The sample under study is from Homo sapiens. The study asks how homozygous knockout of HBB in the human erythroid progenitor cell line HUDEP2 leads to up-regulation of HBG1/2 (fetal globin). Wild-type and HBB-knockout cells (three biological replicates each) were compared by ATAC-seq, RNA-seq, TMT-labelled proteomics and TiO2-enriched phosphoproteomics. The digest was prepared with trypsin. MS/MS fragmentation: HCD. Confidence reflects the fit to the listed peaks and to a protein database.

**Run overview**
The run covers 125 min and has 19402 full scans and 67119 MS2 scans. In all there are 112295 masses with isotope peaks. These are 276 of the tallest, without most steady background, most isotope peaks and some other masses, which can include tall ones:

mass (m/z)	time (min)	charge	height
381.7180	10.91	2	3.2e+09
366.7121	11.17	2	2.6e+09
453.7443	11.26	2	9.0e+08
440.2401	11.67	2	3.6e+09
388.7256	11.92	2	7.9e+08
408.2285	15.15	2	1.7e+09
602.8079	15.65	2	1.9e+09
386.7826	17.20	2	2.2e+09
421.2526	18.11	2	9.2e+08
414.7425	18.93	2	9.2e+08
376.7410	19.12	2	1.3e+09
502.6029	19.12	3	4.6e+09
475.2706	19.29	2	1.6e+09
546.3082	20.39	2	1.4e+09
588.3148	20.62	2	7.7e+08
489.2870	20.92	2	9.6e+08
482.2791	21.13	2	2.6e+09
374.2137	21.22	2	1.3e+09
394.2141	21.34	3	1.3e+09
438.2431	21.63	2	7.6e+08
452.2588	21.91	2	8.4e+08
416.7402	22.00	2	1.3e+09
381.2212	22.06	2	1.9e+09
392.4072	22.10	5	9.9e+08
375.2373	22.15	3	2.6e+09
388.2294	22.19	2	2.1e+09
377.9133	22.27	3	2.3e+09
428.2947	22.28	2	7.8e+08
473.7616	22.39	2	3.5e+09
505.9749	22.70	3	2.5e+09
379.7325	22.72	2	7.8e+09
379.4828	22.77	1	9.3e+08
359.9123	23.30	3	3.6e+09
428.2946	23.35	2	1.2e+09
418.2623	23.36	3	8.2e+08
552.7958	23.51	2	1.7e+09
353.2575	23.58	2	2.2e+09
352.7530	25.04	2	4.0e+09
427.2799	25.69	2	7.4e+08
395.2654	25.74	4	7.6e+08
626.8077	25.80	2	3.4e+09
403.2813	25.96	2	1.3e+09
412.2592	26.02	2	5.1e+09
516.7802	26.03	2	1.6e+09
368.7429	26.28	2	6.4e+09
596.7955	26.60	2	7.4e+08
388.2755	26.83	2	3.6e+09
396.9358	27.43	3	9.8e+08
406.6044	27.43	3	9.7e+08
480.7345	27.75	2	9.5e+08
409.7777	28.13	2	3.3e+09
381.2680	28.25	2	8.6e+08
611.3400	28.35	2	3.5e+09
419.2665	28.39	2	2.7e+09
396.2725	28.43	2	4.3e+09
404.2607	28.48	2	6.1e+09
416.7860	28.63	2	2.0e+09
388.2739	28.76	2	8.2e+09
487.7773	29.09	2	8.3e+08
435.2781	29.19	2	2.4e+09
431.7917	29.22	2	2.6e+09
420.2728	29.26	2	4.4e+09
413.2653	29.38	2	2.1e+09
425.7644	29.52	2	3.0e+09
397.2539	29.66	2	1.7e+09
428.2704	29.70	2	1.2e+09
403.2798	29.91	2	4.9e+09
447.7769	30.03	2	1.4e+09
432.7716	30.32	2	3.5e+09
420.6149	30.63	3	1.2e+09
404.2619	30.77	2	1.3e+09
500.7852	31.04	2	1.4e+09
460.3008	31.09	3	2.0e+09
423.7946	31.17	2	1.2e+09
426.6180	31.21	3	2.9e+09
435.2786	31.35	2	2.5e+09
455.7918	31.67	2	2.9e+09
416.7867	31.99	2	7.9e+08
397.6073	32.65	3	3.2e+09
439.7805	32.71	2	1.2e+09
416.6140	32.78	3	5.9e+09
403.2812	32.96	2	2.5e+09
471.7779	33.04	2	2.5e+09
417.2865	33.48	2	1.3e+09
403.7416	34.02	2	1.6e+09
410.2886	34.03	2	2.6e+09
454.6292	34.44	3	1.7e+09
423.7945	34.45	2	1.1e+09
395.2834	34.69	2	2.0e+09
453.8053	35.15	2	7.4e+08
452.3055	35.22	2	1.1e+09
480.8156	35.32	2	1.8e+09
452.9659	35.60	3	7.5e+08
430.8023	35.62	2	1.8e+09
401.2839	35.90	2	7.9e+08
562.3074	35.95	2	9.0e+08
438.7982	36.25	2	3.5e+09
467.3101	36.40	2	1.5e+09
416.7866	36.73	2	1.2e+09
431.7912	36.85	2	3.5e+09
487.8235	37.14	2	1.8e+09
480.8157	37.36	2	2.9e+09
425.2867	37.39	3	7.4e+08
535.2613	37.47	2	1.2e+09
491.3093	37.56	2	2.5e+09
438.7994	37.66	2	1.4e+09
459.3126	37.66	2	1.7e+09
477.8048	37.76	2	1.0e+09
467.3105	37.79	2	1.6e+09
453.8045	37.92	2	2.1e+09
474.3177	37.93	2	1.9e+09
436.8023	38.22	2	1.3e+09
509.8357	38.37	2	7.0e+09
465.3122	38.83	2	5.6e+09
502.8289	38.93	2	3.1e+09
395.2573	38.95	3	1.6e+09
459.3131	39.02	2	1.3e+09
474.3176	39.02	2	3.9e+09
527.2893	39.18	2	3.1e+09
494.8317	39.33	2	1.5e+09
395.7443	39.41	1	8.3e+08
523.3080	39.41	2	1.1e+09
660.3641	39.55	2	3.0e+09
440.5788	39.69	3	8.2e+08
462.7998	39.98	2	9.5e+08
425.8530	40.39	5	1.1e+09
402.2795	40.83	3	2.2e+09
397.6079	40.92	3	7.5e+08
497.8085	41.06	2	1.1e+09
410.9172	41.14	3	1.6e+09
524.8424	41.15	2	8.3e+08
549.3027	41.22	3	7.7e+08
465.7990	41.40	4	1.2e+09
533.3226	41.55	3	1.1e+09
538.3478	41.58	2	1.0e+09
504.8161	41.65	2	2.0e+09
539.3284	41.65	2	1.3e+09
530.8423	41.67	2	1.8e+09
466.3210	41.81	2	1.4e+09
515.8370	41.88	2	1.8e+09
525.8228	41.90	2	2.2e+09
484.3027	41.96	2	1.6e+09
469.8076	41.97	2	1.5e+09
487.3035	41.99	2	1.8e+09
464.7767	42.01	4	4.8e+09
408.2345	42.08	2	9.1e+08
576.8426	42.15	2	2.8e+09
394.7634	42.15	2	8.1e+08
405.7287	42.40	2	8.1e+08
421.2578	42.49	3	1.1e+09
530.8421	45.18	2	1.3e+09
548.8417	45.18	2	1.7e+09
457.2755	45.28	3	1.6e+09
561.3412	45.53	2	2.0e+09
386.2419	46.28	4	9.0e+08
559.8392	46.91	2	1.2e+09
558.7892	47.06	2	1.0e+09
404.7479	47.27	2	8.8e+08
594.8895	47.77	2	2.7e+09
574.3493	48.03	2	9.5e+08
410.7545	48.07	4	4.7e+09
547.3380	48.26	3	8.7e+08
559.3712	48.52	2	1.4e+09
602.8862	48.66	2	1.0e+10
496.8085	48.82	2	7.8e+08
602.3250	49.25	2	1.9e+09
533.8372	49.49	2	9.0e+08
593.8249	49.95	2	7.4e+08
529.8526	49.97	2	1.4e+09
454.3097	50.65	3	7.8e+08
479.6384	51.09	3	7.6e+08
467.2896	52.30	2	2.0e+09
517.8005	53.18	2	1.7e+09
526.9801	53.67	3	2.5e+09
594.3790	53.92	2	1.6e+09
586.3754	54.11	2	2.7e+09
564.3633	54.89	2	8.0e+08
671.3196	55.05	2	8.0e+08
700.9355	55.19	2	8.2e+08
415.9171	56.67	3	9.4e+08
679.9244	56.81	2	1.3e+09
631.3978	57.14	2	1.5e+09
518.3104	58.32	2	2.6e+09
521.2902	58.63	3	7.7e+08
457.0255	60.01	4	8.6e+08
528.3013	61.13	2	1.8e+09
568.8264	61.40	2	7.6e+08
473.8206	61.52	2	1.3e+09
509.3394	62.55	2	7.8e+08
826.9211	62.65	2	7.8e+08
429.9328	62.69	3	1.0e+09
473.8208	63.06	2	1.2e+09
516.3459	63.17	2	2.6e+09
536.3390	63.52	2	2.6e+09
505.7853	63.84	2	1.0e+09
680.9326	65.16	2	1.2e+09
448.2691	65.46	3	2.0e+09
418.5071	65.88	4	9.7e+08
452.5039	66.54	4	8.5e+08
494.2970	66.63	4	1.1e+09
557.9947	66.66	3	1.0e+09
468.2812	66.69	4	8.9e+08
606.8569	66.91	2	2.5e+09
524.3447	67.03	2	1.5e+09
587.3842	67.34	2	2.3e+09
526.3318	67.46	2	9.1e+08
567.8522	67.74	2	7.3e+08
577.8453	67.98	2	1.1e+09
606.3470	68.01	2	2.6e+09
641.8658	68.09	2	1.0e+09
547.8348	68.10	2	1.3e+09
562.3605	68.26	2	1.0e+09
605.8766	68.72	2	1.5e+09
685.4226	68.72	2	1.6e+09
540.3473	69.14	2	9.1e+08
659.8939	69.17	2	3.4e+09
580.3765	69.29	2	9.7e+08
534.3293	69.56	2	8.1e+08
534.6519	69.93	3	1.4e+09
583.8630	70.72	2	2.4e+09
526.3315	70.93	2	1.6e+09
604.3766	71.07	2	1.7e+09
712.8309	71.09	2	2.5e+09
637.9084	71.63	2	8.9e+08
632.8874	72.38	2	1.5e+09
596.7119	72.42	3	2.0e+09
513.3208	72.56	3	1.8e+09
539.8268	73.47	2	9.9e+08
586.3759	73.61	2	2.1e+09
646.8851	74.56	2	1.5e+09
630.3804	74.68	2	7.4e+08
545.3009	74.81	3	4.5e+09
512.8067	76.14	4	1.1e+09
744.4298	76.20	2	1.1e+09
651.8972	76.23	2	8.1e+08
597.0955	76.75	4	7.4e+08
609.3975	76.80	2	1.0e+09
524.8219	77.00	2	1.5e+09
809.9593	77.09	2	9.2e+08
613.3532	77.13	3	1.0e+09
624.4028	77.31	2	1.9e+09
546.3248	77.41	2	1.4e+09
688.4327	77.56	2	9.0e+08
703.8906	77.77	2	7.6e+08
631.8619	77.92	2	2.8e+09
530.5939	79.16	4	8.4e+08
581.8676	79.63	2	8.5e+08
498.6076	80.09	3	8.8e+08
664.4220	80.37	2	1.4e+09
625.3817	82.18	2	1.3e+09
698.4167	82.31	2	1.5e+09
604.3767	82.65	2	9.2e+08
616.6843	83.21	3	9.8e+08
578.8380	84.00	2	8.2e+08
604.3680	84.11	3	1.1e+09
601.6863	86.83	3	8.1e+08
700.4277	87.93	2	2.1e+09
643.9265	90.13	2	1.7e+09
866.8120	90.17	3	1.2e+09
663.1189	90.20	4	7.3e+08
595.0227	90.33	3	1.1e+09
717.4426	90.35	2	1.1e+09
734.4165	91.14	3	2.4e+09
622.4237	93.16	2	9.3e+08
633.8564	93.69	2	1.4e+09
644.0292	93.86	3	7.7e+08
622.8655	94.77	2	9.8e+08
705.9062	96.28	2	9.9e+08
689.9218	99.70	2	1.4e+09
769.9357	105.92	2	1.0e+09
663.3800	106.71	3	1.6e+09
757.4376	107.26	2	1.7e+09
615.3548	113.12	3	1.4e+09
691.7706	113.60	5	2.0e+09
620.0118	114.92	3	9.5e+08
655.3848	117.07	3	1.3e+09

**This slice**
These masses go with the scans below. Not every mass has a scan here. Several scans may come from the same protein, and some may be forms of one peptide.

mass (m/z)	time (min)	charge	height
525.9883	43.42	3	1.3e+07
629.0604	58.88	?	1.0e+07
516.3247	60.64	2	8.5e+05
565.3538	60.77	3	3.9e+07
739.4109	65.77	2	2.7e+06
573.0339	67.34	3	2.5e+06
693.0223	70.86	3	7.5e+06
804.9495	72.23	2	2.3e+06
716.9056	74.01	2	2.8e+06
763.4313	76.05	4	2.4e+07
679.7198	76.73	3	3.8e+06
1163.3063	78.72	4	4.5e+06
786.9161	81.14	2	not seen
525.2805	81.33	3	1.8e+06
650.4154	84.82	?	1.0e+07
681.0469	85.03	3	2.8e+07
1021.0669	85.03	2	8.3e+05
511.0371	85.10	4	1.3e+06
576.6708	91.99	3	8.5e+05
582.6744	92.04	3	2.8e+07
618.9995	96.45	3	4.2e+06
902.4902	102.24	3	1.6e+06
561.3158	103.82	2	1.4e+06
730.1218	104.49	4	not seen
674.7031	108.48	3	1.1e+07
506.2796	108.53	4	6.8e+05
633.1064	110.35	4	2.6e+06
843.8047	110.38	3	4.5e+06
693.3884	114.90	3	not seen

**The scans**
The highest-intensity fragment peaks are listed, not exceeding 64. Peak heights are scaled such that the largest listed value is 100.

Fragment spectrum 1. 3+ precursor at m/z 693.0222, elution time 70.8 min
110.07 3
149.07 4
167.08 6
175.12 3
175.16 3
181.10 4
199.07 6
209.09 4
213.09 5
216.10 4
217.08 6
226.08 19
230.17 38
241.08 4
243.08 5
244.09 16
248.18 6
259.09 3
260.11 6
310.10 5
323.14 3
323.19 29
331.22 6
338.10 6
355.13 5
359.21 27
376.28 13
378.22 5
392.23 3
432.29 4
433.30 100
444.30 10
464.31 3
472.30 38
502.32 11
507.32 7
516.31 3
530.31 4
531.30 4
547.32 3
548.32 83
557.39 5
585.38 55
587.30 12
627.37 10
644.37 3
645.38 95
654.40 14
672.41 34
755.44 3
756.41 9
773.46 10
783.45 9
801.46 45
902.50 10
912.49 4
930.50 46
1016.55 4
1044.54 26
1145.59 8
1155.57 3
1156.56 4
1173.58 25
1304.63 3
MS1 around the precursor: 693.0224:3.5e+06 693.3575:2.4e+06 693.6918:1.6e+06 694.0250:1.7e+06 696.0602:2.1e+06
Proposed peptide: (tmt)-EILSEENEMQPN(deam)GK(tmt)
Confidence in the match: high, 99%
Annotation:
m/z 199.07: internal SE-H2O
m/z 213.09: internal PN(deam)
m/z 216.10: internal EN-CO
m/z 217.08: internal SE
m/z 226.08: internal EN-H2O
m/z 230.17: cleaved tag
m/z 241.08: internal EE-H2O
m/z 244.09: internal EN
m/z 259.09: internal EE
m/z 260.11: internal MQ
m/z 323.19: y4²⁺
m/z 331.22: a1
m/z 359.21: b1
m/z 376.28: y1
m/z 433.30: y2
m/z 444.30: a2
m/z 472.30: b2
m/z 530.31: y3-H2O
m/z 531.30: y3-NH3
m/z 548.32: y3
m/z 557.39: a3
m/z 585.38: b3
m/z 627.37: y4-H2O
m/z 645.38: y4
m/z 654.40: b4-H2O
m/z 672.41: b4
m/z 756.41: y5-NH3
m/z 773.46: a5
m/z 783.45: b5-H2O
m/z 801.46: b5
m/z 902.50: a6
m/z 912.49: b6-H2O
m/z 930.50: b6
m/z 1016.55: a7
m/z 1044.54: b7
m/z 1145.59: a8
m/z 1155.57: b8-H2O
m/z 1156.56: b8-NH3
m/z 1173.58: b8
m/z 1304.63: b9

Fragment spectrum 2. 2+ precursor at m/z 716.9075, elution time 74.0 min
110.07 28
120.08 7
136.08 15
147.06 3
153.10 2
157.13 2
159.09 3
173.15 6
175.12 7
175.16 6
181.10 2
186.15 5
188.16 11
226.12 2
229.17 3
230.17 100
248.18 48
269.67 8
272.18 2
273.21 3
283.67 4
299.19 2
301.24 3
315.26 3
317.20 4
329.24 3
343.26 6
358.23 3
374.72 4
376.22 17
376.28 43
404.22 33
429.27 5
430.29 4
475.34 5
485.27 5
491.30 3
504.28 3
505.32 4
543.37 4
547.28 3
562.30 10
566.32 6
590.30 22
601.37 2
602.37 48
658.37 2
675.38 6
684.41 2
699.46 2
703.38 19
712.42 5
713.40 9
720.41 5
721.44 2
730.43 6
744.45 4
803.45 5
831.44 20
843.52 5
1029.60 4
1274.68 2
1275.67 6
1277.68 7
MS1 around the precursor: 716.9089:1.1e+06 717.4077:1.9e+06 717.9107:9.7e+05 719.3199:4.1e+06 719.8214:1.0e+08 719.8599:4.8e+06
Proposed peptide: [+229.1629]-C[+71.0371]WLQPEK[+229.1629]
Confidence in the match: fairly high, 90%
Annotation:
m/z 159.09: imm W
m/z 226.12: internal QP
m/z 230.17: cleaved tag
m/z 376.22: a1
m/z 376.28: y1
m/z 404.22: b1
m/z 505.32: y2
m/z 562.30: a2
m/z 590.30: b2
m/z 602.37: y3
m/z 675.38: a3
m/z 703.38: b3
m/z 712.42: y4-H2O
m/z 713.40: y4-NH3
m/z 730.43: y4
m/z 803.45: a4
m/z 831.44: b4
m/z 843.52: y5
m/z 1029.60: y6

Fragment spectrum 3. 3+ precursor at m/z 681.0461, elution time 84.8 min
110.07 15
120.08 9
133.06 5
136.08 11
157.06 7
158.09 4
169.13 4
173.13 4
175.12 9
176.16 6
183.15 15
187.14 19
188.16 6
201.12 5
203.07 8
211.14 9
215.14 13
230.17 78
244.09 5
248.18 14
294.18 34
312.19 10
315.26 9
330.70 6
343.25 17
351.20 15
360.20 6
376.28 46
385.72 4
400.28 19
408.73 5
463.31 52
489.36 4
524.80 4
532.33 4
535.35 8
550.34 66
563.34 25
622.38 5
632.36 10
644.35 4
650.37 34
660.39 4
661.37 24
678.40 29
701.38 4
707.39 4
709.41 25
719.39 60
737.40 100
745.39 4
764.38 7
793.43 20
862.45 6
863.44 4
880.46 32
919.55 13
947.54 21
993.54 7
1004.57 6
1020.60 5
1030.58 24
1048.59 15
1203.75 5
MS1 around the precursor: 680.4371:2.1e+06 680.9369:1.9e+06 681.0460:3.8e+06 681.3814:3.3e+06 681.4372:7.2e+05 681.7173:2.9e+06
Proposed peptide: (tmt)-IGYSSPLTLSDQSSK(tmt)
Confidence in the match: high, 99%
Annotation:
m/z 136.08: imm Y
m/z 173.13: internal LS-CO
m/z 183.15: internal PL-CO
m/z 187.14: internal LT-CO
m/z 201.12: internal LS
m/z 203.07: internal SD
m/z 211.14: internal PL
m/z 215.14: internal LT
m/z 230.17: cleaved tag
m/z 244.09: internal DQ
m/z 294.18: internal PLT-H2O
m/z 312.19: internal PLT
m/z 315.26: a1
m/z 330.70: y4-H2O²⁺
m/z 343.25: b1
m/z 376.28: y1
m/z 400.28: b2
m/z 463.31: y2
m/z 532.33: y3-H2O
m/z 535.35: a3
m/z 550.34: y3
m/z 563.34: b3
m/z 622.38: a4
m/z 632.36: b4-H2O
m/z 644.35: y10-NH3²⁺
m/z 650.37: b4
m/z 660.39: y4-H2O
m/z 661.37: y4-NH3
m/z 678.40: y4
m/z 709.41: a5
m/z 719.39: b5-H2O
m/z 737.40: b5
m/z 793.43: y5
m/z 862.45: y6-H2O
m/z 863.44: y6-NH3
m/z 880.46: y6
m/z 919.55: a7
m/z 947.54: b7
m/z 993.54: y7
m/z 1020.60: a8
m/z 1030.58: b8-H2O
m/z 1048.59: b8

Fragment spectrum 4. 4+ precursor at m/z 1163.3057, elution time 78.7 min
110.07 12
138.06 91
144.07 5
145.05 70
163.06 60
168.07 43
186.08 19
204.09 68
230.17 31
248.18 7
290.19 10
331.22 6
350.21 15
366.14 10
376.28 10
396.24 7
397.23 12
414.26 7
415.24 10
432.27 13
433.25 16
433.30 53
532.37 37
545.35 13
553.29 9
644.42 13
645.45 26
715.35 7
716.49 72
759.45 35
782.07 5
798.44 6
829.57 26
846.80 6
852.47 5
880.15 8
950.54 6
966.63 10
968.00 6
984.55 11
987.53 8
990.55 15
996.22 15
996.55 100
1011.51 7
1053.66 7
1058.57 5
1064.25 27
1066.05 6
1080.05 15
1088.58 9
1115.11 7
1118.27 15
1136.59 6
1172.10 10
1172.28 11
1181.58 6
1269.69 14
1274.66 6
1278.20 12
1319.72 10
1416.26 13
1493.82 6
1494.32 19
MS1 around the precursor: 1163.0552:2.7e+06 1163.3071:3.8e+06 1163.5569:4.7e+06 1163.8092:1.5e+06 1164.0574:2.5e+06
Proposed peptide: no reliable match

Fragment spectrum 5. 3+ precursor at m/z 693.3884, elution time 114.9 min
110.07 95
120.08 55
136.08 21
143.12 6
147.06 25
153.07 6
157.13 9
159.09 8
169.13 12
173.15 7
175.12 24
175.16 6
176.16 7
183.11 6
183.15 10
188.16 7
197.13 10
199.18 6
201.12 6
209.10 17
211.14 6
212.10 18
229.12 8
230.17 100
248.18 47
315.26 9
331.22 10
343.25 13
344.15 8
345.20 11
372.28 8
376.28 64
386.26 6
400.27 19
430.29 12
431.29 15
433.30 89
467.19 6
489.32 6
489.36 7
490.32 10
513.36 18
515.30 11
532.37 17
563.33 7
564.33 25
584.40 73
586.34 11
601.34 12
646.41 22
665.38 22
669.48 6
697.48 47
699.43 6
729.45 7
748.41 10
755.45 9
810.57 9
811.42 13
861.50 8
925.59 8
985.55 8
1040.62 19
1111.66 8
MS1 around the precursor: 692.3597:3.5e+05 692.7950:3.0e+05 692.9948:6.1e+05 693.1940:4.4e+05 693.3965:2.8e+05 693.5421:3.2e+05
Proposed peptide: [+229.1629]-GIIAILDDAC[+71.0371]M[+15.9949]NVGK[+229.1629]
Confidence in the match: fairly high, 90%
Annotation:
m/z 230.17: cleaved tag
m/z 344.15: internal LDD
m/z 372.28: a2
m/z 376.28: y1
m/z 400.27: b2
m/z 433.30: y2
m/z 513.36: b3
m/z 532.37: y3
m/z 584.40: b4
m/z 646.41: y4
m/z 669.48: a5
m/z 697.48: b5
m/z 729.45: y5-CH4SO
m/z 810.57: b6
m/z 925.59: b7
m/z 1040.62: b8
m/z 1111.66: b9

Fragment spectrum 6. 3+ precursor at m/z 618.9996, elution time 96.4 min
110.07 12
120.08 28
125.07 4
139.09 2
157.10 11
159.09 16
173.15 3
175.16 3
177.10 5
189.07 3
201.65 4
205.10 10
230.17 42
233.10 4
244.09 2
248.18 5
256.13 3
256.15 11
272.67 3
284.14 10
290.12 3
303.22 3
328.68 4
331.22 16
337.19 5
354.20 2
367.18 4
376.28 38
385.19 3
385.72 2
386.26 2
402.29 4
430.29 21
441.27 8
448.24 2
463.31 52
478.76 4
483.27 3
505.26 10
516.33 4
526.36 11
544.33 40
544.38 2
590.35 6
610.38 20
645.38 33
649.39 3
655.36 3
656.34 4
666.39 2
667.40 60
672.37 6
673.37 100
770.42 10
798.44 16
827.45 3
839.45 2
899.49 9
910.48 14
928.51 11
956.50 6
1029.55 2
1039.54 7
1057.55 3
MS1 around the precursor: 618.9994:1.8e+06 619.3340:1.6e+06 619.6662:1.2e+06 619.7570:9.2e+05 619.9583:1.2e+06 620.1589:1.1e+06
Proposed peptide: (tmt)-TVNEPWTMGFSK(tmt)
Confidence in the match: high, 99%
Annotation:
m/z 120.08: imm F
m/z 159.09: imm W
m/z 189.07: internal MG
m/z 205.10: internal TM-CO
m/z 230.17: cleaved tag
m/z 233.10: internal TM
m/z 244.09: internal NE
m/z 256.15: internal PW-CO
m/z 284.14: internal PW
m/z 290.12: internal TMG
m/z 303.22: a1
m/z 331.22: b1
m/z 367.18: internal PWT-H2O
m/z 376.28: y1
m/z 385.19: internal PWT
m/z 402.29: a2
m/z 430.29: b2
m/z 463.31: y2
m/z 516.33: a3
m/z 544.33: b3
m/z 610.38: y3
m/z 645.38: a4
m/z 649.39: y4-H2O
m/z 655.36: b4-H2O
m/z 667.40: y4
m/z 673.37: b4
m/z 770.42: b5
m/z 798.44: y5
m/z 899.49: y6
m/z 928.51: a6
m/z 956.50: b6
m/z 1029.55: a7
m/z 1039.54: b7-H2O
m/z 1057.55: b7

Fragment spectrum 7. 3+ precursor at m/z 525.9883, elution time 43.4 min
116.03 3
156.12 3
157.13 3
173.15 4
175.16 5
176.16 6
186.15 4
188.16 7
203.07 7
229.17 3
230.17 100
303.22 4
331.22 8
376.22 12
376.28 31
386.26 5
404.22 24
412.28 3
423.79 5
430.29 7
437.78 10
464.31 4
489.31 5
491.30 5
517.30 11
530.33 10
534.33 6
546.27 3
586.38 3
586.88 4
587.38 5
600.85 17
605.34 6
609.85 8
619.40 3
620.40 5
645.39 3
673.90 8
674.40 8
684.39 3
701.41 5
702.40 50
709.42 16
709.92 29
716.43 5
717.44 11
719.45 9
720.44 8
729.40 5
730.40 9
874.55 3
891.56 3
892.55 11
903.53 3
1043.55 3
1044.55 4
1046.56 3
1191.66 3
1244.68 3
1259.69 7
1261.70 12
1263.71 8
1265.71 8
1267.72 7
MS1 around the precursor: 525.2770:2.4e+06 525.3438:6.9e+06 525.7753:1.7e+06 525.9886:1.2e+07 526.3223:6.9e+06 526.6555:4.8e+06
Proposed peptide: [+229.1629]-C[+71.0371]IK[+229.1629]PNDK[+229.1629]
Confidence in the match: fairly high, 90%
Annotation:
m/z 230.17: cleaved tag
m/z 376.22: a1
m/z 376.28: y1
m/z 404.22: b1
m/z 437.78: b3²⁺
m/z 489.31: a2
m/z 491.30: y2
m/z 517.30: b2
m/z 530.33: y5²⁺
m/z 534.33: b5-H2O²⁺
m/z 586.88: y6²⁺
m/z 587.38: y6²⁺ iso1
m/z 600.85: b6²⁺
m/z 605.34: y3
m/z 684.39: y4-H2O
m/z 702.40: y4
m/z 874.55: b3

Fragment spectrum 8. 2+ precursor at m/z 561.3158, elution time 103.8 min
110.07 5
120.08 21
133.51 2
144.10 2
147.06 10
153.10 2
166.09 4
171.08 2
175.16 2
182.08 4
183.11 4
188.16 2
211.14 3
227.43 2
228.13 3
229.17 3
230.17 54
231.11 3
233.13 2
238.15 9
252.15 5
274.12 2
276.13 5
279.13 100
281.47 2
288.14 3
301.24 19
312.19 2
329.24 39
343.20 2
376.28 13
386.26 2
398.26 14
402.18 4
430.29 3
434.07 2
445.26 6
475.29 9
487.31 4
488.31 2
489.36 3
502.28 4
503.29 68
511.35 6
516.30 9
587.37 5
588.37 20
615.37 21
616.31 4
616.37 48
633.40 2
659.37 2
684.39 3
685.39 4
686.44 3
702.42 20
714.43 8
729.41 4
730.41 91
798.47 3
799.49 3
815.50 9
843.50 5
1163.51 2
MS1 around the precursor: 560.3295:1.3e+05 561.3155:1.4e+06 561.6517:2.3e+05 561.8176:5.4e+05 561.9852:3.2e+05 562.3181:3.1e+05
Proposed peptide: no peptide assigned

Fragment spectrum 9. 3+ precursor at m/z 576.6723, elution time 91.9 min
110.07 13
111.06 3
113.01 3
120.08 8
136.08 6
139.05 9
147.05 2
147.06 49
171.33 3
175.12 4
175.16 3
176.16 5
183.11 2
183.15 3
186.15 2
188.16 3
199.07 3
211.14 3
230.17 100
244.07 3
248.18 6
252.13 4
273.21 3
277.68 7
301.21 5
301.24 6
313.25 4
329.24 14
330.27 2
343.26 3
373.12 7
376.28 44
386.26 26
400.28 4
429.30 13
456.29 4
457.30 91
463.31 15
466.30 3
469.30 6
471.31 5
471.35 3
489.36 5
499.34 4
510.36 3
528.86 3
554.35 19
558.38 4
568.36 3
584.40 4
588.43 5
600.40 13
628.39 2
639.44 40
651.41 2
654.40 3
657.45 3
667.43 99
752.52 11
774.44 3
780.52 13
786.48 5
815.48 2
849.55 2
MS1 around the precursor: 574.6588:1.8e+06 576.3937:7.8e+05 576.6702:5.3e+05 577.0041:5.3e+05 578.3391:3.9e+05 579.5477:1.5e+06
Proposed peptide: [+229.1629]-VGAPLIC[+71.0371]C[+71.0371]E[-18.0106]IK[+229.1629]
Confidence in the match: low, 40%
Annotation:
m/z 183.15: internal PL-CO
m/z 211.14: internal PL
m/z 230.17: cleaved tag
m/z 301.24: a1
m/z 329.24: b1
m/z 376.28: y1
m/z 386.26: b2
m/z 429.30: a3
m/z 457.30: b3
m/z 471.35: y2-H2O
m/z 489.36: y2
m/z 554.35: b4
m/z 600.40: y3
m/z 639.44: a5
m/z 667.43: b5
m/z 752.52: a6
m/z 774.44: y4
m/z 780.52: b6

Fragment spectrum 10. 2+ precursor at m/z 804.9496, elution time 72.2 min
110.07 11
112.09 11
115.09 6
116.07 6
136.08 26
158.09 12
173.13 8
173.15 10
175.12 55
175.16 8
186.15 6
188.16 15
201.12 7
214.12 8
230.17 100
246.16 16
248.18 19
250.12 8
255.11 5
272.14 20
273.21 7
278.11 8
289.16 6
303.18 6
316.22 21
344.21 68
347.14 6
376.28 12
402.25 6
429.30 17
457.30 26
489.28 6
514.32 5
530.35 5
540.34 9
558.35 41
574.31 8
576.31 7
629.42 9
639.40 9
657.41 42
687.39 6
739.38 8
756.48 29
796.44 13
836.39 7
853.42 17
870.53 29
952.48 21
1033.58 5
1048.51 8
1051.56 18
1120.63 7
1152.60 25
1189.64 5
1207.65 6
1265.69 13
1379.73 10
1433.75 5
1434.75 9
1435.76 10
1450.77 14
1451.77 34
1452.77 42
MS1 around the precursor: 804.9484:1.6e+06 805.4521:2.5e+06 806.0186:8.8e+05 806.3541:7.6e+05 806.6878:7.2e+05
Proposed peptide: (tmt)-NLTVVNYSSINR
Confidence in the match: high, 99%
Annotation:
m/z 112.09: imm R-NH3
m/z 136.08: imm Y
m/z 158.09: y1-NH3
m/z 173.13: internal TV-CO
m/z 175.12: y1
m/z 201.12: internal TV
m/z 214.12: internal VN
m/z 230.17: cleaved tag
m/z 250.12: internal NY-CO
m/z 272.14: y2-NH3
m/z 278.11: internal NY
m/z 289.16: y2
m/z 316.22: a1
m/z 344.21: b1
m/z 402.25: y3
m/z 429.30: a2
m/z 457.30: b2
m/z 489.28: y4
m/z 530.35: a3
m/z 540.34: b3-H2O
m/z 558.35: b3
m/z 576.31: y5
m/z 629.42: a4
m/z 639.40: b4-H2O
m/z 657.41: b4
m/z 739.38: y6
m/z 756.48: b5
m/z 796.44: parent-NH3²⁺
m/z 836.39: y7-NH3
m/z 853.42: y7
m/z 870.53: b6
m/z 952.48: y8
m/z 1033.58: b7
m/z 1051.56: y9
m/z 1120.63: b8
m/z 1152.60: y10
m/z 1189.64: b9-H2O
m/z 1207.65: b9
m/z 1265.69: y11

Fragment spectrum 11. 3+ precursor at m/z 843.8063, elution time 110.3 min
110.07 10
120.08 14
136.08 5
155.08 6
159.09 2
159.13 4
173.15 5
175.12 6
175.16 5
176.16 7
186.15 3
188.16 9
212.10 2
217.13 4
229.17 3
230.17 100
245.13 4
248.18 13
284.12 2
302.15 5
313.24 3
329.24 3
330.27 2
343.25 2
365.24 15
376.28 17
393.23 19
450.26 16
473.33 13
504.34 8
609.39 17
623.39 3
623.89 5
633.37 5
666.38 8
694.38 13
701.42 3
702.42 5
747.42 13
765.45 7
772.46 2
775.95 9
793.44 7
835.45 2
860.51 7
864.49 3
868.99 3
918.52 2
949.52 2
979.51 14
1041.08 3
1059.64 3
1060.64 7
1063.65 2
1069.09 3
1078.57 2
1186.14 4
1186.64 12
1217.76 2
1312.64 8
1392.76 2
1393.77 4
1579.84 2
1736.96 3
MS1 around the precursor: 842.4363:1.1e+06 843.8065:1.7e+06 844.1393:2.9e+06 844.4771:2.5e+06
Proposed peptide: (tmt)-YGPFVADFADK(tmt)LNEQK(tmt)
Confidence in the match: high, 99%
Annotation:
m/z 120.08: imm F
m/z 136.08: imm Y
m/z 155.08: internal GP
m/z 217.13: internal PF-CO
m/z 230.17: cleaved tag
m/z 245.13: internal PF
m/z 302.15: internal GPF
m/z 365.24: a1
m/z 376.28: y1
m/z 393.23: b1
m/z 450.26: b2
m/z 504.34: y2
m/z 609.39: y6²⁺
m/z 633.37: y3
m/z 666.38: a4
m/z 694.38: b4
m/z 702.42: y8²⁺
m/z 747.42: y4
m/z 765.45: a5
m/z 775.95: y9²⁺
m/z 793.44: b5
m/z 835.45: b11²⁺
m/z 860.51: y5
m/z 864.49: b6
m/z 868.99: y11²⁺
m/z 918.52: y12²⁺
m/z 979.51: b7
m/z 1069.09: y15²⁺
m/z 1217.76: y6
m/z 1312.64: b10
m/z 1736.96: y11

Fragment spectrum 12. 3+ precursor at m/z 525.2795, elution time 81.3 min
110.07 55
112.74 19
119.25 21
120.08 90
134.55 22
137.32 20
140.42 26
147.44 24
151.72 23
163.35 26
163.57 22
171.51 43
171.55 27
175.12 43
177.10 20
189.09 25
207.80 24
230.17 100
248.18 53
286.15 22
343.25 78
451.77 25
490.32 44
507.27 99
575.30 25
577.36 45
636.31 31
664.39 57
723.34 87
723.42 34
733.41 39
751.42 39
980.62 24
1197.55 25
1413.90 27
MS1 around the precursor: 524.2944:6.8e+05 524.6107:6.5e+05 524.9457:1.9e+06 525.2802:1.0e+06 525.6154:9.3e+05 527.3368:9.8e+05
Proposed peptide: (tmt)-LFSSSVSEGFQR selected as M+1
Confidence in the match: high, 99%
Annotation:
m/z 120.08: imm F
m/z 175.12: y1
m/z 230.17: cleaved tag
m/z 286.15: y2-NH3
m/z 343.25: b1
m/z 490.32: b2
m/z 507.27: y4
m/z 577.36: b3
m/z 636.31: y5
m/z 664.39: b4
m/z 723.34: y6
m/z 723.42: a5
m/z 733.41: b5-H2O
m/z 751.42: b5

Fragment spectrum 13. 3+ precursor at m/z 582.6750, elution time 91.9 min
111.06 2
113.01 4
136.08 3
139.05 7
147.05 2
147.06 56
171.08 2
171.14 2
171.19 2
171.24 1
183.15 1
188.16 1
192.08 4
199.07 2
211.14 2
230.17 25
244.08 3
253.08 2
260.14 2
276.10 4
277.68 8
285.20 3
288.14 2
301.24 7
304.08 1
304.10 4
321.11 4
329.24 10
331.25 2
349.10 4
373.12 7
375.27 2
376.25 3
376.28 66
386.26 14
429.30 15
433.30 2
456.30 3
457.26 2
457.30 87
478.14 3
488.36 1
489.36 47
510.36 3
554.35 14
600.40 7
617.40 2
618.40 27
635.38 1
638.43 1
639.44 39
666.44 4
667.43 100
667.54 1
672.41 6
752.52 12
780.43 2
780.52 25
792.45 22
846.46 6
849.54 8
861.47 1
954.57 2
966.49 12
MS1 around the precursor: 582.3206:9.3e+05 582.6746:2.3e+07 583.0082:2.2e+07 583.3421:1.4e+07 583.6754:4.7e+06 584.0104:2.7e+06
Proposed peptide: [+229.1629]-VGAPLIC[+71.0371]C[+71.0371]EIK[+229.1629]
Confidence in the match: fairly high, 90%
Annotation:
m/z 183.15: internal PL-CO
m/z 211.14: internal PL
m/z 230.17: cleaved tag
m/z 260.14: internal IC[+71.0371]-CO
m/z 276.10: internal C[+71.0371]E-CO
m/z 288.14: internal IC[+71.0371]
m/z 301.24: a1
m/z 304.10: internal C[+71.0371]E
m/z 321.11: internal C[+71.0371]C[+71.0371]-CO
m/z 329.24: b1
m/z 349.10: internal C[+71.0371]C[+71.0371]
m/z 376.28: y1
m/z 386.26: b2
m/z 429.30: a3
m/z 457.30: b3
m/z 478.14: internal C[+71.0371]C[+71.0371]E
m/z 489.36: y2
m/z 554.35: b4
m/z 600.40: y3-H2O
m/z 618.40: y3
m/z 639.44: a5
m/z 667.43: b5
m/z 752.52: a6
m/z 780.52: b6
m/z 792.45: y4
m/z 954.57: b7
m/z 966.49: y5

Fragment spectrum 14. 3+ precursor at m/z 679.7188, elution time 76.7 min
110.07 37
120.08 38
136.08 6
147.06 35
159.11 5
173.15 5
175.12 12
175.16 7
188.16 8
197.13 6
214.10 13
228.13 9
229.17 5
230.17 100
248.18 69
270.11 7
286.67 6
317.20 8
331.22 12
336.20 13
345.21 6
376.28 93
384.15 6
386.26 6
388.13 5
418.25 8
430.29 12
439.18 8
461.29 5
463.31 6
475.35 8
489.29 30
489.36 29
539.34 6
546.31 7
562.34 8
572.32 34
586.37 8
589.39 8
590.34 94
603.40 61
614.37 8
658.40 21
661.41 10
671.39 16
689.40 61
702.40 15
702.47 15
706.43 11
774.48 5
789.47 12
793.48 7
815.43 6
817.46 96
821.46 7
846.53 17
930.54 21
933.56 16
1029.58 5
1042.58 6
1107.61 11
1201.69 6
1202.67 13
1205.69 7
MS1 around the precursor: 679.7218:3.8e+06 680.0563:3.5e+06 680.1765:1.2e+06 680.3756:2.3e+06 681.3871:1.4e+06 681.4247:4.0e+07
Proposed peptide: [+229.1629]-STATVQIC[+71.0371]SGSVNLK[+229.1629]
Confidence in the match: fairly high, 90%
Annotation:
m/z 228.13: internal VQ
m/z 230.17: cleaved tag
m/z 317.20: b1
m/z 376.28: y1
m/z 418.25: b2
m/z 461.29: a3
m/z 489.29: b3
m/z 489.36: y2
m/z 562.34: a4
m/z 572.32: b4-H2O
m/z 586.37: y3-NH3
m/z 590.34: b4
m/z 603.40: y3
m/z 671.39: b5-H2O
m/z 689.40: b5
m/z 702.47: y4
m/z 789.47: a6
m/z 817.46: b6
m/z 846.53: y6
m/z 930.54: b7
m/z 933.56: y7
m/z 1107.61: y8
m/z 1202.67: y9-H2O

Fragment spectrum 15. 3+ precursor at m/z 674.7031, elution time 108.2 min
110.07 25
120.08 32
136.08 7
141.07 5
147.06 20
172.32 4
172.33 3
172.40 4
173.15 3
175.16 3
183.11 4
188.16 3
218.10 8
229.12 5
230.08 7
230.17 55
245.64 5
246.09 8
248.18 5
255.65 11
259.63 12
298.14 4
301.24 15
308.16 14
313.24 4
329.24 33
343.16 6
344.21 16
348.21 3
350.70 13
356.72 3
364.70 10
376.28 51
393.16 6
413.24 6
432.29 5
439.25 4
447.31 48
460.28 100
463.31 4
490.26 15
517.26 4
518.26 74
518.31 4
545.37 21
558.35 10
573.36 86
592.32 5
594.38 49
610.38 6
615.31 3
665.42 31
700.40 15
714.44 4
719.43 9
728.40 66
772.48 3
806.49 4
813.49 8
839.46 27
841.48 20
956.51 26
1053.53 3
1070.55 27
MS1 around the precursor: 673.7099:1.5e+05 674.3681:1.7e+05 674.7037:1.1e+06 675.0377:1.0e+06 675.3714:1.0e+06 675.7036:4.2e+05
Proposed peptide: [+229.1629]-NC[+71.0371]PLIDNIC[+71.0371]AFAK[+229.1629]
Confidence in the match: fairly high, 90%
Annotation:
m/z 120.08: imm F
m/z 218.10: internal C[+71.0371]A-CO
m/z 229.12: internal ID
m/z 230.08: internal DN
m/z 230.17: cleaved tag
m/z 246.09: internal C[+71.0371]A
m/z 343.16: internal IDN
m/z 344.21: b1
m/z 376.28: y1
m/z 393.16: internal C[+71.0371]AF
m/z 439.25: internal PLID
m/z 447.31: y2
m/z 490.26: a2
m/z 518.26: b2
m/z 594.38: y3
m/z 615.31: b3
m/z 665.42: y4
m/z 700.40: a4
m/z 728.40: b4
m/z 813.49: a5
m/z 839.46: y5
m/z 841.48: b5
m/z 956.51: b6
m/z 1053.53: b7-NH3
m/z 1070.55: b7

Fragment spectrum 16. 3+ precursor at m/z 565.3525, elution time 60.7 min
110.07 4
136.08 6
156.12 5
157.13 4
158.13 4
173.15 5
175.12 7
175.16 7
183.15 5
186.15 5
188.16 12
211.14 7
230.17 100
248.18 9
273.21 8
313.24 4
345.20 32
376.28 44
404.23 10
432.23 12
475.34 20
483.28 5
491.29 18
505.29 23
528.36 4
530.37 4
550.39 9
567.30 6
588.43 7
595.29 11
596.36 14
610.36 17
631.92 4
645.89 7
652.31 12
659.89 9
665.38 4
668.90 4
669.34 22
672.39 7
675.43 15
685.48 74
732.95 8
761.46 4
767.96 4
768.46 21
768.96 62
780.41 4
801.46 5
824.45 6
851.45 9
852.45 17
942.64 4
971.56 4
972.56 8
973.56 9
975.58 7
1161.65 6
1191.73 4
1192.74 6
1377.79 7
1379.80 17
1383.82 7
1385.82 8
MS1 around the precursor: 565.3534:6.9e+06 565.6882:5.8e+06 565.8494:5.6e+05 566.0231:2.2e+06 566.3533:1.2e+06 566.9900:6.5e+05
Proposed peptide: (tmt)-DSYGK(tmt)PLVK(tmt)
Confidence in the match: high, 99%
Annotation:
m/z 136.08: imm Y
m/z 230.17: cleaved tag
m/z 345.20: b1
m/z 376.28: y1
m/z 404.23: a2
m/z 432.23: b2
m/z 475.34: y2
m/z 505.29: b5²⁺
m/z 550.39: y6²⁺
m/z 567.30: a3
m/z 588.43: y3
m/z 595.29: b3
m/z 610.36: b7²⁺
m/z 631.92: y7²⁺
m/z 652.31: b4
m/z 659.89: b8²⁺
m/z 665.38: internal SYGK(tmt)
m/z 675.43: y8²⁺
m/z 685.48: y4

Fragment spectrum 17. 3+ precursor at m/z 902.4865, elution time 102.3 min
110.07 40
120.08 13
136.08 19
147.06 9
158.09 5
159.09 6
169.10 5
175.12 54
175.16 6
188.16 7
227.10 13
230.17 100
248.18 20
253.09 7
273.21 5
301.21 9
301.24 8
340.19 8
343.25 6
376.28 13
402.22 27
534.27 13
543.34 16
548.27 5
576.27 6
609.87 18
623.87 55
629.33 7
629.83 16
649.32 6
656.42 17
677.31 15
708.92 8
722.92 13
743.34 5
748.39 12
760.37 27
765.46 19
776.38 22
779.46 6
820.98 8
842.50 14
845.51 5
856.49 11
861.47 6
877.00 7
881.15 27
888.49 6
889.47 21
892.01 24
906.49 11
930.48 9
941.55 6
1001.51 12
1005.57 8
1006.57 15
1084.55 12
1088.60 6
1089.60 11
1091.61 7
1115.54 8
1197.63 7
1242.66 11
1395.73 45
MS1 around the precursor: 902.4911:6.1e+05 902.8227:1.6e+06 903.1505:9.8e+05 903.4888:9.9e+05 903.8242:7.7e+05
Proposed peptide: [+229.1629]-GDC[+71.0371]TVLK[+229.1629]PTLM[+15.9949]AAVPEIMDR
Confidence in the match: fairly high, 90%
Annotation:
m/z 158.09: y1-NH3
m/z 175.12: y1
m/z 230.17: cleaved tag
m/z 340.19: internal PEI
m/z 402.22: b2
m/z 534.27: y4
m/z 548.27: a3
m/z 576.27: b3
m/z 623.87: b7²⁺
m/z 649.32: a4
m/z 677.31: b4
m/z 722.92: b9²⁺
m/z 743.34: y6-NH3
m/z 748.39: a5
m/z 760.37: y6
m/z 776.38: b5
m/z 779.46: b10²⁺
m/z 861.47: a6
m/z 881.15: parent-CH4SO³⁺
m/z 888.49: b12²⁺
m/z 889.47: b6
m/z 930.48: y8
m/z 1001.51: y9
m/z 1006.57: y16-NH3²⁺
m/z 1084.55: y10-CH4SO
m/z 1197.63: y11-CH4SO
m/z 1395.73: y13-CH4SO

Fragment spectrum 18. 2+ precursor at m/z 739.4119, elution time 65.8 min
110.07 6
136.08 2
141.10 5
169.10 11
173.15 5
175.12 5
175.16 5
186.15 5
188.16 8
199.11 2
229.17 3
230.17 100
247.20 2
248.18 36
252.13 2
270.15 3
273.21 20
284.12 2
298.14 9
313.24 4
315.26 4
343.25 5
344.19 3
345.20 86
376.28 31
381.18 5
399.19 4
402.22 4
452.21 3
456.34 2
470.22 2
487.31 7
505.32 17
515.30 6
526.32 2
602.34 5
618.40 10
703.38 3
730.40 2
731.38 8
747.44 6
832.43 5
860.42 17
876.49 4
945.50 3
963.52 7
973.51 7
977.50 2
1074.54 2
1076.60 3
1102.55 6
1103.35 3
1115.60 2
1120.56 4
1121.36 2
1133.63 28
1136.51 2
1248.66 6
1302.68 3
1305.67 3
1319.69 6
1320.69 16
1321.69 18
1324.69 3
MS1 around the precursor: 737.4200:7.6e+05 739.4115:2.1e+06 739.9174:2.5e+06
Proposed peptide: (tmt)-N(deam)GLSEEIEK(tmt)
Confidence in the match: high, 99%
Annotation:
m/z 230.17: cleaved tag
m/z 345.20: b1
m/z 376.28: y1
m/z 402.22: b2
m/z 487.31: a3
m/z 505.32: y2
m/z 515.30: b3
m/z 602.34: b4
m/z 618.40: y3
m/z 703.38: a5
m/z 730.40: parent-H2O²⁺
m/z 731.38: b5
m/z 747.44: y4
m/z 832.43: a6
m/z 860.42: b6
m/z 876.49: y5
m/z 945.50: y6-H2O
m/z 963.52: y6
m/z 973.51: b7
m/z 1076.60: y7
m/z 1102.55: b8
m/z 1133.63: y8

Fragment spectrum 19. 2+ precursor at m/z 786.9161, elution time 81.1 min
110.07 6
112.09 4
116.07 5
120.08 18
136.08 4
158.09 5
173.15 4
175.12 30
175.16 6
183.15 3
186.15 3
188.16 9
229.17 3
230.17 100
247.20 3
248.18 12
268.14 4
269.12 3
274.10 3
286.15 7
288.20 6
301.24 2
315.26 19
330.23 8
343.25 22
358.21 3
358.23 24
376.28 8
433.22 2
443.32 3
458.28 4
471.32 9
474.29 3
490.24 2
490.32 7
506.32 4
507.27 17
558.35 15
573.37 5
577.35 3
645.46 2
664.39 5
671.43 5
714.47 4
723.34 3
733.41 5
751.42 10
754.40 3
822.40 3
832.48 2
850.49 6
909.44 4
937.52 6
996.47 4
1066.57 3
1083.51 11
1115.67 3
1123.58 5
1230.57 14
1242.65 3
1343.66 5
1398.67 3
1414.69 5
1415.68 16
Proposed peptide: (tmt)-LFSSSVSEGFQR
Confidence in the match: high, 99%
Annotation:
m/z 112.09: imm R-NH3
m/z 120.08: imm F
m/z 158.09: y1-NH3
m/z 175.12: y1
m/z 230.17: cleaved tag
m/z 274.10: internal SEG
m/z 286.15: y2-NH3
m/z 315.26: a1
m/z 343.25: b1
m/z 433.22: y3-NH3
m/z 490.24: y4-NH3
m/z 490.32: b2
m/z 507.27: y4
m/z 577.35: b3
m/z 664.39: b4
m/z 723.34: y6
m/z 733.41: b5-H2O
m/z 751.42: b5
m/z 822.40: y7
m/z 832.48: b6-H2O
m/z 850.49: b6
m/z 909.44: y8
m/z 937.52: b7
m/z 996.47: y9
m/z 1066.57: b8
m/z 1083.51: y10
m/z 1123.58: b9
m/z 1230.57: y11

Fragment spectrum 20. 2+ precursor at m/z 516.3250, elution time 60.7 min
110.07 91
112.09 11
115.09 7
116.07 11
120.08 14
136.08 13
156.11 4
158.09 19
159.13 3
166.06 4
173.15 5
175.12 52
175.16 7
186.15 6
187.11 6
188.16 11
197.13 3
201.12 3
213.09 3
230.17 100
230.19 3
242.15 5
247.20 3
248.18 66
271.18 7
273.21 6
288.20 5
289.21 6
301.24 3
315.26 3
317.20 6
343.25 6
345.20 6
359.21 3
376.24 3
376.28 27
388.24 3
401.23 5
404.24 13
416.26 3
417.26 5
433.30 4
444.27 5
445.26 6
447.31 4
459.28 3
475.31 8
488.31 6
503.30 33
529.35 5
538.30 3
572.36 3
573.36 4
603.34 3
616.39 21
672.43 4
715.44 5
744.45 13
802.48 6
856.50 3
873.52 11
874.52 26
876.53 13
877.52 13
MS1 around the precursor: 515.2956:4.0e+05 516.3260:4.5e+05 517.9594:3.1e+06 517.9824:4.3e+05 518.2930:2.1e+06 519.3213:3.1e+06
Proposed peptide: (tmt)-SSVLQLR
Confidence in the match: medium, 80%
Annotation:
m/z 112.09: imm R-NH3
m/z 158.09: y1-NH3
m/z 175.12: y1
m/z 230.17: cleaved tag
m/z 271.18: y2-NH3
m/z 288.20: y2
m/z 289.21: a1
m/z 317.20: b1
m/z 376.24: a2
m/z 404.24: b2
m/z 416.26: y3
m/z 475.31: a3
m/z 503.30: b3
m/z 529.35: y4
m/z 616.39: b4
m/z 715.44: y6
m/z 744.45: b5

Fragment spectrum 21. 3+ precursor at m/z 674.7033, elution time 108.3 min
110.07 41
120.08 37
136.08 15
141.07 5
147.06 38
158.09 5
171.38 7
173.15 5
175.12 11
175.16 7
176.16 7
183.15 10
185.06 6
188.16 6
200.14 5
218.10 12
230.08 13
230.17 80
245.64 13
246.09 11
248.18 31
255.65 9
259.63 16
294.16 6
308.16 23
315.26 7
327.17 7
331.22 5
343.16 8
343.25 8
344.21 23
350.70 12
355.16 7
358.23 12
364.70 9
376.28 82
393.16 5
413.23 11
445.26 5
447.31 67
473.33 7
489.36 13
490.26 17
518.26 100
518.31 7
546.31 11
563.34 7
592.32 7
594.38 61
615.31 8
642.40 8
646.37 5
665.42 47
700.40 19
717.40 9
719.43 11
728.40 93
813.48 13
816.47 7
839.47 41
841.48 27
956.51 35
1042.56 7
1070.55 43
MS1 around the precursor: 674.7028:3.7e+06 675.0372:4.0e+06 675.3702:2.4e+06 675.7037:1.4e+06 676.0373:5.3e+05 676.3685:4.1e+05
The same precursor as scan 15 and at about the same time. Recurring here: that scan's b5, b6, b7, y1, y2, y3, y4 and y5.
Proposed peptide: [+229.1629]-NC[+71.0371]PLIDNIC[+71.0371]AFAK[+229.1629]
Confidence in the match: fairly high, 90%
Annotation:
m/z 120.08: imm F
m/z 218.10: internal C[+71.0371]A-CO
m/z 230.08: internal DN
m/z 230.17: cleaved tag
m/z 246.09: internal C[+71.0371]A
m/z 343.16: internal IDN
m/z 344.21: b1
m/z 376.28: y1
m/z 393.16: internal C[+71.0371]AF
m/z 447.31: y2
m/z 490.26: a2
m/z 518.26: b2
m/z 594.38: y3
m/z 615.31: b3
m/z 665.42: y4
m/z 700.40: a4
m/z 728.40: b4
m/z 839.47: y5
m/z 841.48: b5
m/z 956.51: b6
m/z 1042.56: a7
m/z 1070.55: b7

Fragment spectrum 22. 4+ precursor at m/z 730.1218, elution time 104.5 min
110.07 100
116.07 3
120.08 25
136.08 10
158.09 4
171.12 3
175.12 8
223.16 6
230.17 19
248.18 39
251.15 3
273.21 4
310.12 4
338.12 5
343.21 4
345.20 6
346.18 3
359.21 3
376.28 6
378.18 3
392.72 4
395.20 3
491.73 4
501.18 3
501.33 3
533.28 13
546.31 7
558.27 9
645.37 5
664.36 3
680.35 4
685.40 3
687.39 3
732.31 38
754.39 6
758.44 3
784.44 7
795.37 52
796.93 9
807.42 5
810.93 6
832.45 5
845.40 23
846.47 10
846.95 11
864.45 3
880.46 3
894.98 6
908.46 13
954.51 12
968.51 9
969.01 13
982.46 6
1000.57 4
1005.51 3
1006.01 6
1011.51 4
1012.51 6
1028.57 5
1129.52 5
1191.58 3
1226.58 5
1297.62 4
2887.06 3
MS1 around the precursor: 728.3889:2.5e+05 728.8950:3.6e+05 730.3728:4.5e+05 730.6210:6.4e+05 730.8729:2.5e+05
Proposed peptide: TK[+229.1629]DSTFDLPADSIAPFHIC[+71.0371]YYGR
Confidence in the match: fairly high, 90%
Annotation:
m/z 110.07: imm H
m/z 120.08: imm F
m/z 136.08: imm Y
m/z 158.09: y1-NH3
m/z 175.12: y1
m/z 223.16: internal HI-CO
m/z 230.17: cleaved tag
m/z 251.15: internal HI
m/z 310.12: internal C[+71.0371]Y-CO
m/z 338.12: internal C[+71.0371]Y
m/z 378.18: y3-NH3
m/z 395.20: y3
m/z 491.73: y7²⁺
m/z 501.18: internal C[+71.0371]YY
m/z 558.27: y4
m/z 732.31: y5
m/z 754.39: b12²⁺
m/z 810.93: b13²⁺
m/z 845.40: y6
m/z 894.98: b15²⁺
m/z 968.51: b16²⁺
m/z 969.01: b16²⁺ iso1
m/z 982.46: y7
m/z 1129.52: y8
m/z 1226.58: y9
m/z 1297.62: y10

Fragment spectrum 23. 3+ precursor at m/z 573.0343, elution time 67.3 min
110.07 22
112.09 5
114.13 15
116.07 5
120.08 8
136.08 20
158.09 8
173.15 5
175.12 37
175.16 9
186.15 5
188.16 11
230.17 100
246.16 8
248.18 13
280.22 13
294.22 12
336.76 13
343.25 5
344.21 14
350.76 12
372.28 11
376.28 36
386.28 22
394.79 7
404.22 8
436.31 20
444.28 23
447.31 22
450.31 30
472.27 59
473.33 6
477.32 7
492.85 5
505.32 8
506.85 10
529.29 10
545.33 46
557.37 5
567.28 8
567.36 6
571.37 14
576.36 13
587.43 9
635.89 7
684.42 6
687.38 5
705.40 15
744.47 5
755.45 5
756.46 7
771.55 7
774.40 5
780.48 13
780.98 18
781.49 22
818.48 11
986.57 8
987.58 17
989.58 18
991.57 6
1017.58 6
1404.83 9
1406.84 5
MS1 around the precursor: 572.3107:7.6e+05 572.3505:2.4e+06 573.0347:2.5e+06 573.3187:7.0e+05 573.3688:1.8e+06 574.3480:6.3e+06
Proposed peptide: (tmt)-K(tmt)LAQLEEAK(tmt)
Confidence in the match: high, 99%
Annotation:
m/z 230.17: cleaved tag
m/z 294.22: b1²⁺
m/z 350.76: b2²⁺
m/z 376.28: y1
m/z 386.28: b3²⁺
m/z 447.31: y2
m/z 450.31: b4²⁺
m/z 506.85: b5²⁺
m/z 567.36: parent-NH3³⁺
m/z 571.37: b6²⁺
m/z 576.36: y3
m/z 587.43: b1
m/z 635.89: b7²⁺
m/z 687.38: y4-H2O
m/z 705.40: y4
m/z 771.55: b3
m/z 818.48: y5
m/z 1017.58: y7

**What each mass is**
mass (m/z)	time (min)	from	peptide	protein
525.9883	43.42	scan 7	[+229.1629]-C[+71.0371]IK[+229.1629]PNDK[+229.1629]	MYO1D (or a close relative)
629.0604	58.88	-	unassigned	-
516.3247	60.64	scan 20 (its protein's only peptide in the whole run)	(tmt)-SSVLQLR (uncertain)	NPTX1, if the peptide is right (rests on one peptide)
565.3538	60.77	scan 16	(tmt)-DSYGK(tmt)PLVK(tmt)	CMTR1
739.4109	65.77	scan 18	(tmt)-N(deam)GLSEEIEK(tmt)	XK
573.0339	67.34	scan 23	(tmt)-K(tmt)LAQLEEAK(tmt)	ATP5PB
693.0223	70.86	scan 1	(tmt)-EILSEENEMQPN(deam)GK(tmt)	ACSL4
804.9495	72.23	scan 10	(tmt)-NLTVVNYSSINR	ADGRE2 (or a close relative)
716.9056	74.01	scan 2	[+229.1629]-C[+71.0371]WLQPEK[+229.1629]	ADGRE2
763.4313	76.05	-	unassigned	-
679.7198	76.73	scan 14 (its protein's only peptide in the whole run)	[+229.1629]-STATVQIC[+71.0371]SGSVNLK[+229.1629]	ODR4 (rests on one peptide)
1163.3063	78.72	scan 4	unassigned	-
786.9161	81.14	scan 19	(tmt)-LFSSSVSEGFQR	XK
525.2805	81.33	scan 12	(tmt)-LFSSSVSEGFQR selected as M+1	XK
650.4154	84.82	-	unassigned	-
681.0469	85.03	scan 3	(tmt)-IGYSSPLTLSDQSSK(tmt)	ACSL4
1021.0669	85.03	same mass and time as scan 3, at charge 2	(tmt)-IGYSSPLTLSDQSSK(tmt)	ACSL4
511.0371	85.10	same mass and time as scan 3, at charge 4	(tmt)-IGYSSPLTLSDQSSK(tmt)	ACSL4
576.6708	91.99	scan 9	[+229.1629]-VGAPLIC[+71.0371]C[+71.0371]E[-18.0106]IK[+229.1629] (only a guess)	ACSL4, if the peptide is right
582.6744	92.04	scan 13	[+229.1629]-VGAPLIC[+71.0371]C[+71.0371]EIK[+229.1629]	ACSL4
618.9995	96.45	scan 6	(tmt)-TVNEPWTMGFSK(tmt)	CMTR1
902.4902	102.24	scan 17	[+229.1629]-GDC[+71.0371]TVLK[+229.1629]PTLM[+15.9949]AAVPEIMDR	ACSL4
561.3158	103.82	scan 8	unassigned	-
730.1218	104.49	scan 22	TK[+229.1629]DSTFDLPADSIAPFHIC[+71.0371]YYGR	CMTR1
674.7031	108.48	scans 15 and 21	[+229.1629]-NC[+71.0371]PLIDNIC[+71.0371]AFAK[+229.1629]	ACSL4
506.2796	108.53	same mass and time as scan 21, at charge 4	[+229.1629]-NC[+71.0371]PLIDNIC[+71.0371]AFAK[+229.1629]	ACSL4
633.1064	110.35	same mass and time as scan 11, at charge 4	(tmt)-YGPFVADFADK(tmt)LNEQK(tmt)	ATP5PB
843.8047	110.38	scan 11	(tmt)-YGPFVADFADK(tmt)LNEQK(tmt)	ATP5PB
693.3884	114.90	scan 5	[+229.1629]-GIIAILDDAC[+71.0371]M[+15.9949]NVGK[+229.1629]	MYO1D

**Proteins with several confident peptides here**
- Scans 1, 3, 13, 15, 17 and 21: 5 peptides of Long-chain-fatty-acid--CoA ligase 4 (ACSL4, O60488). These scans cover residues 100-113, 340-354, 361-380, 488-498 and 594-606 of its 711 residues. Scan 9 may belong here too.
- Scans 2 and 10: 2 peptides of Adhesion G protein-coupled receptor E2 (ADGRE2, Q9UHX3). These scans cover residues 630-641 and 676-682 of its 823 residues. 1 of the peptides could also come from a close relative.
- Scans 5 and 7: 2 peptides of Unconventional myosin-Id (MYO1D, O94832). These scans cover residues 451-465 and 589-595 of its 1006 residues. 1 of the peptides could also come from a close relative.
- Scans 6, 16 and 22: 3 peptides of Cap-specific mRNA (nucleoside-2'-O-)-methyltransferase 1 (CMTR1, Q8N1G2). These scans cover residues 256-264, 753-764 and 776-798 of its 835 residues.
- Scans 11 and 23: 2 peptides of ATP synthase peripheral stalk subunit b, mitochondrial (ATP5PB, P24539). These scans cover residues 116-139 of its 256 residues.
- Scans 12, 18 and 19: 2 peptides of Endoplasmic reticulum membrane adapter protein XK (XK, P51811). These scans cover residues 112-120 and 379-390 of its 444 residues.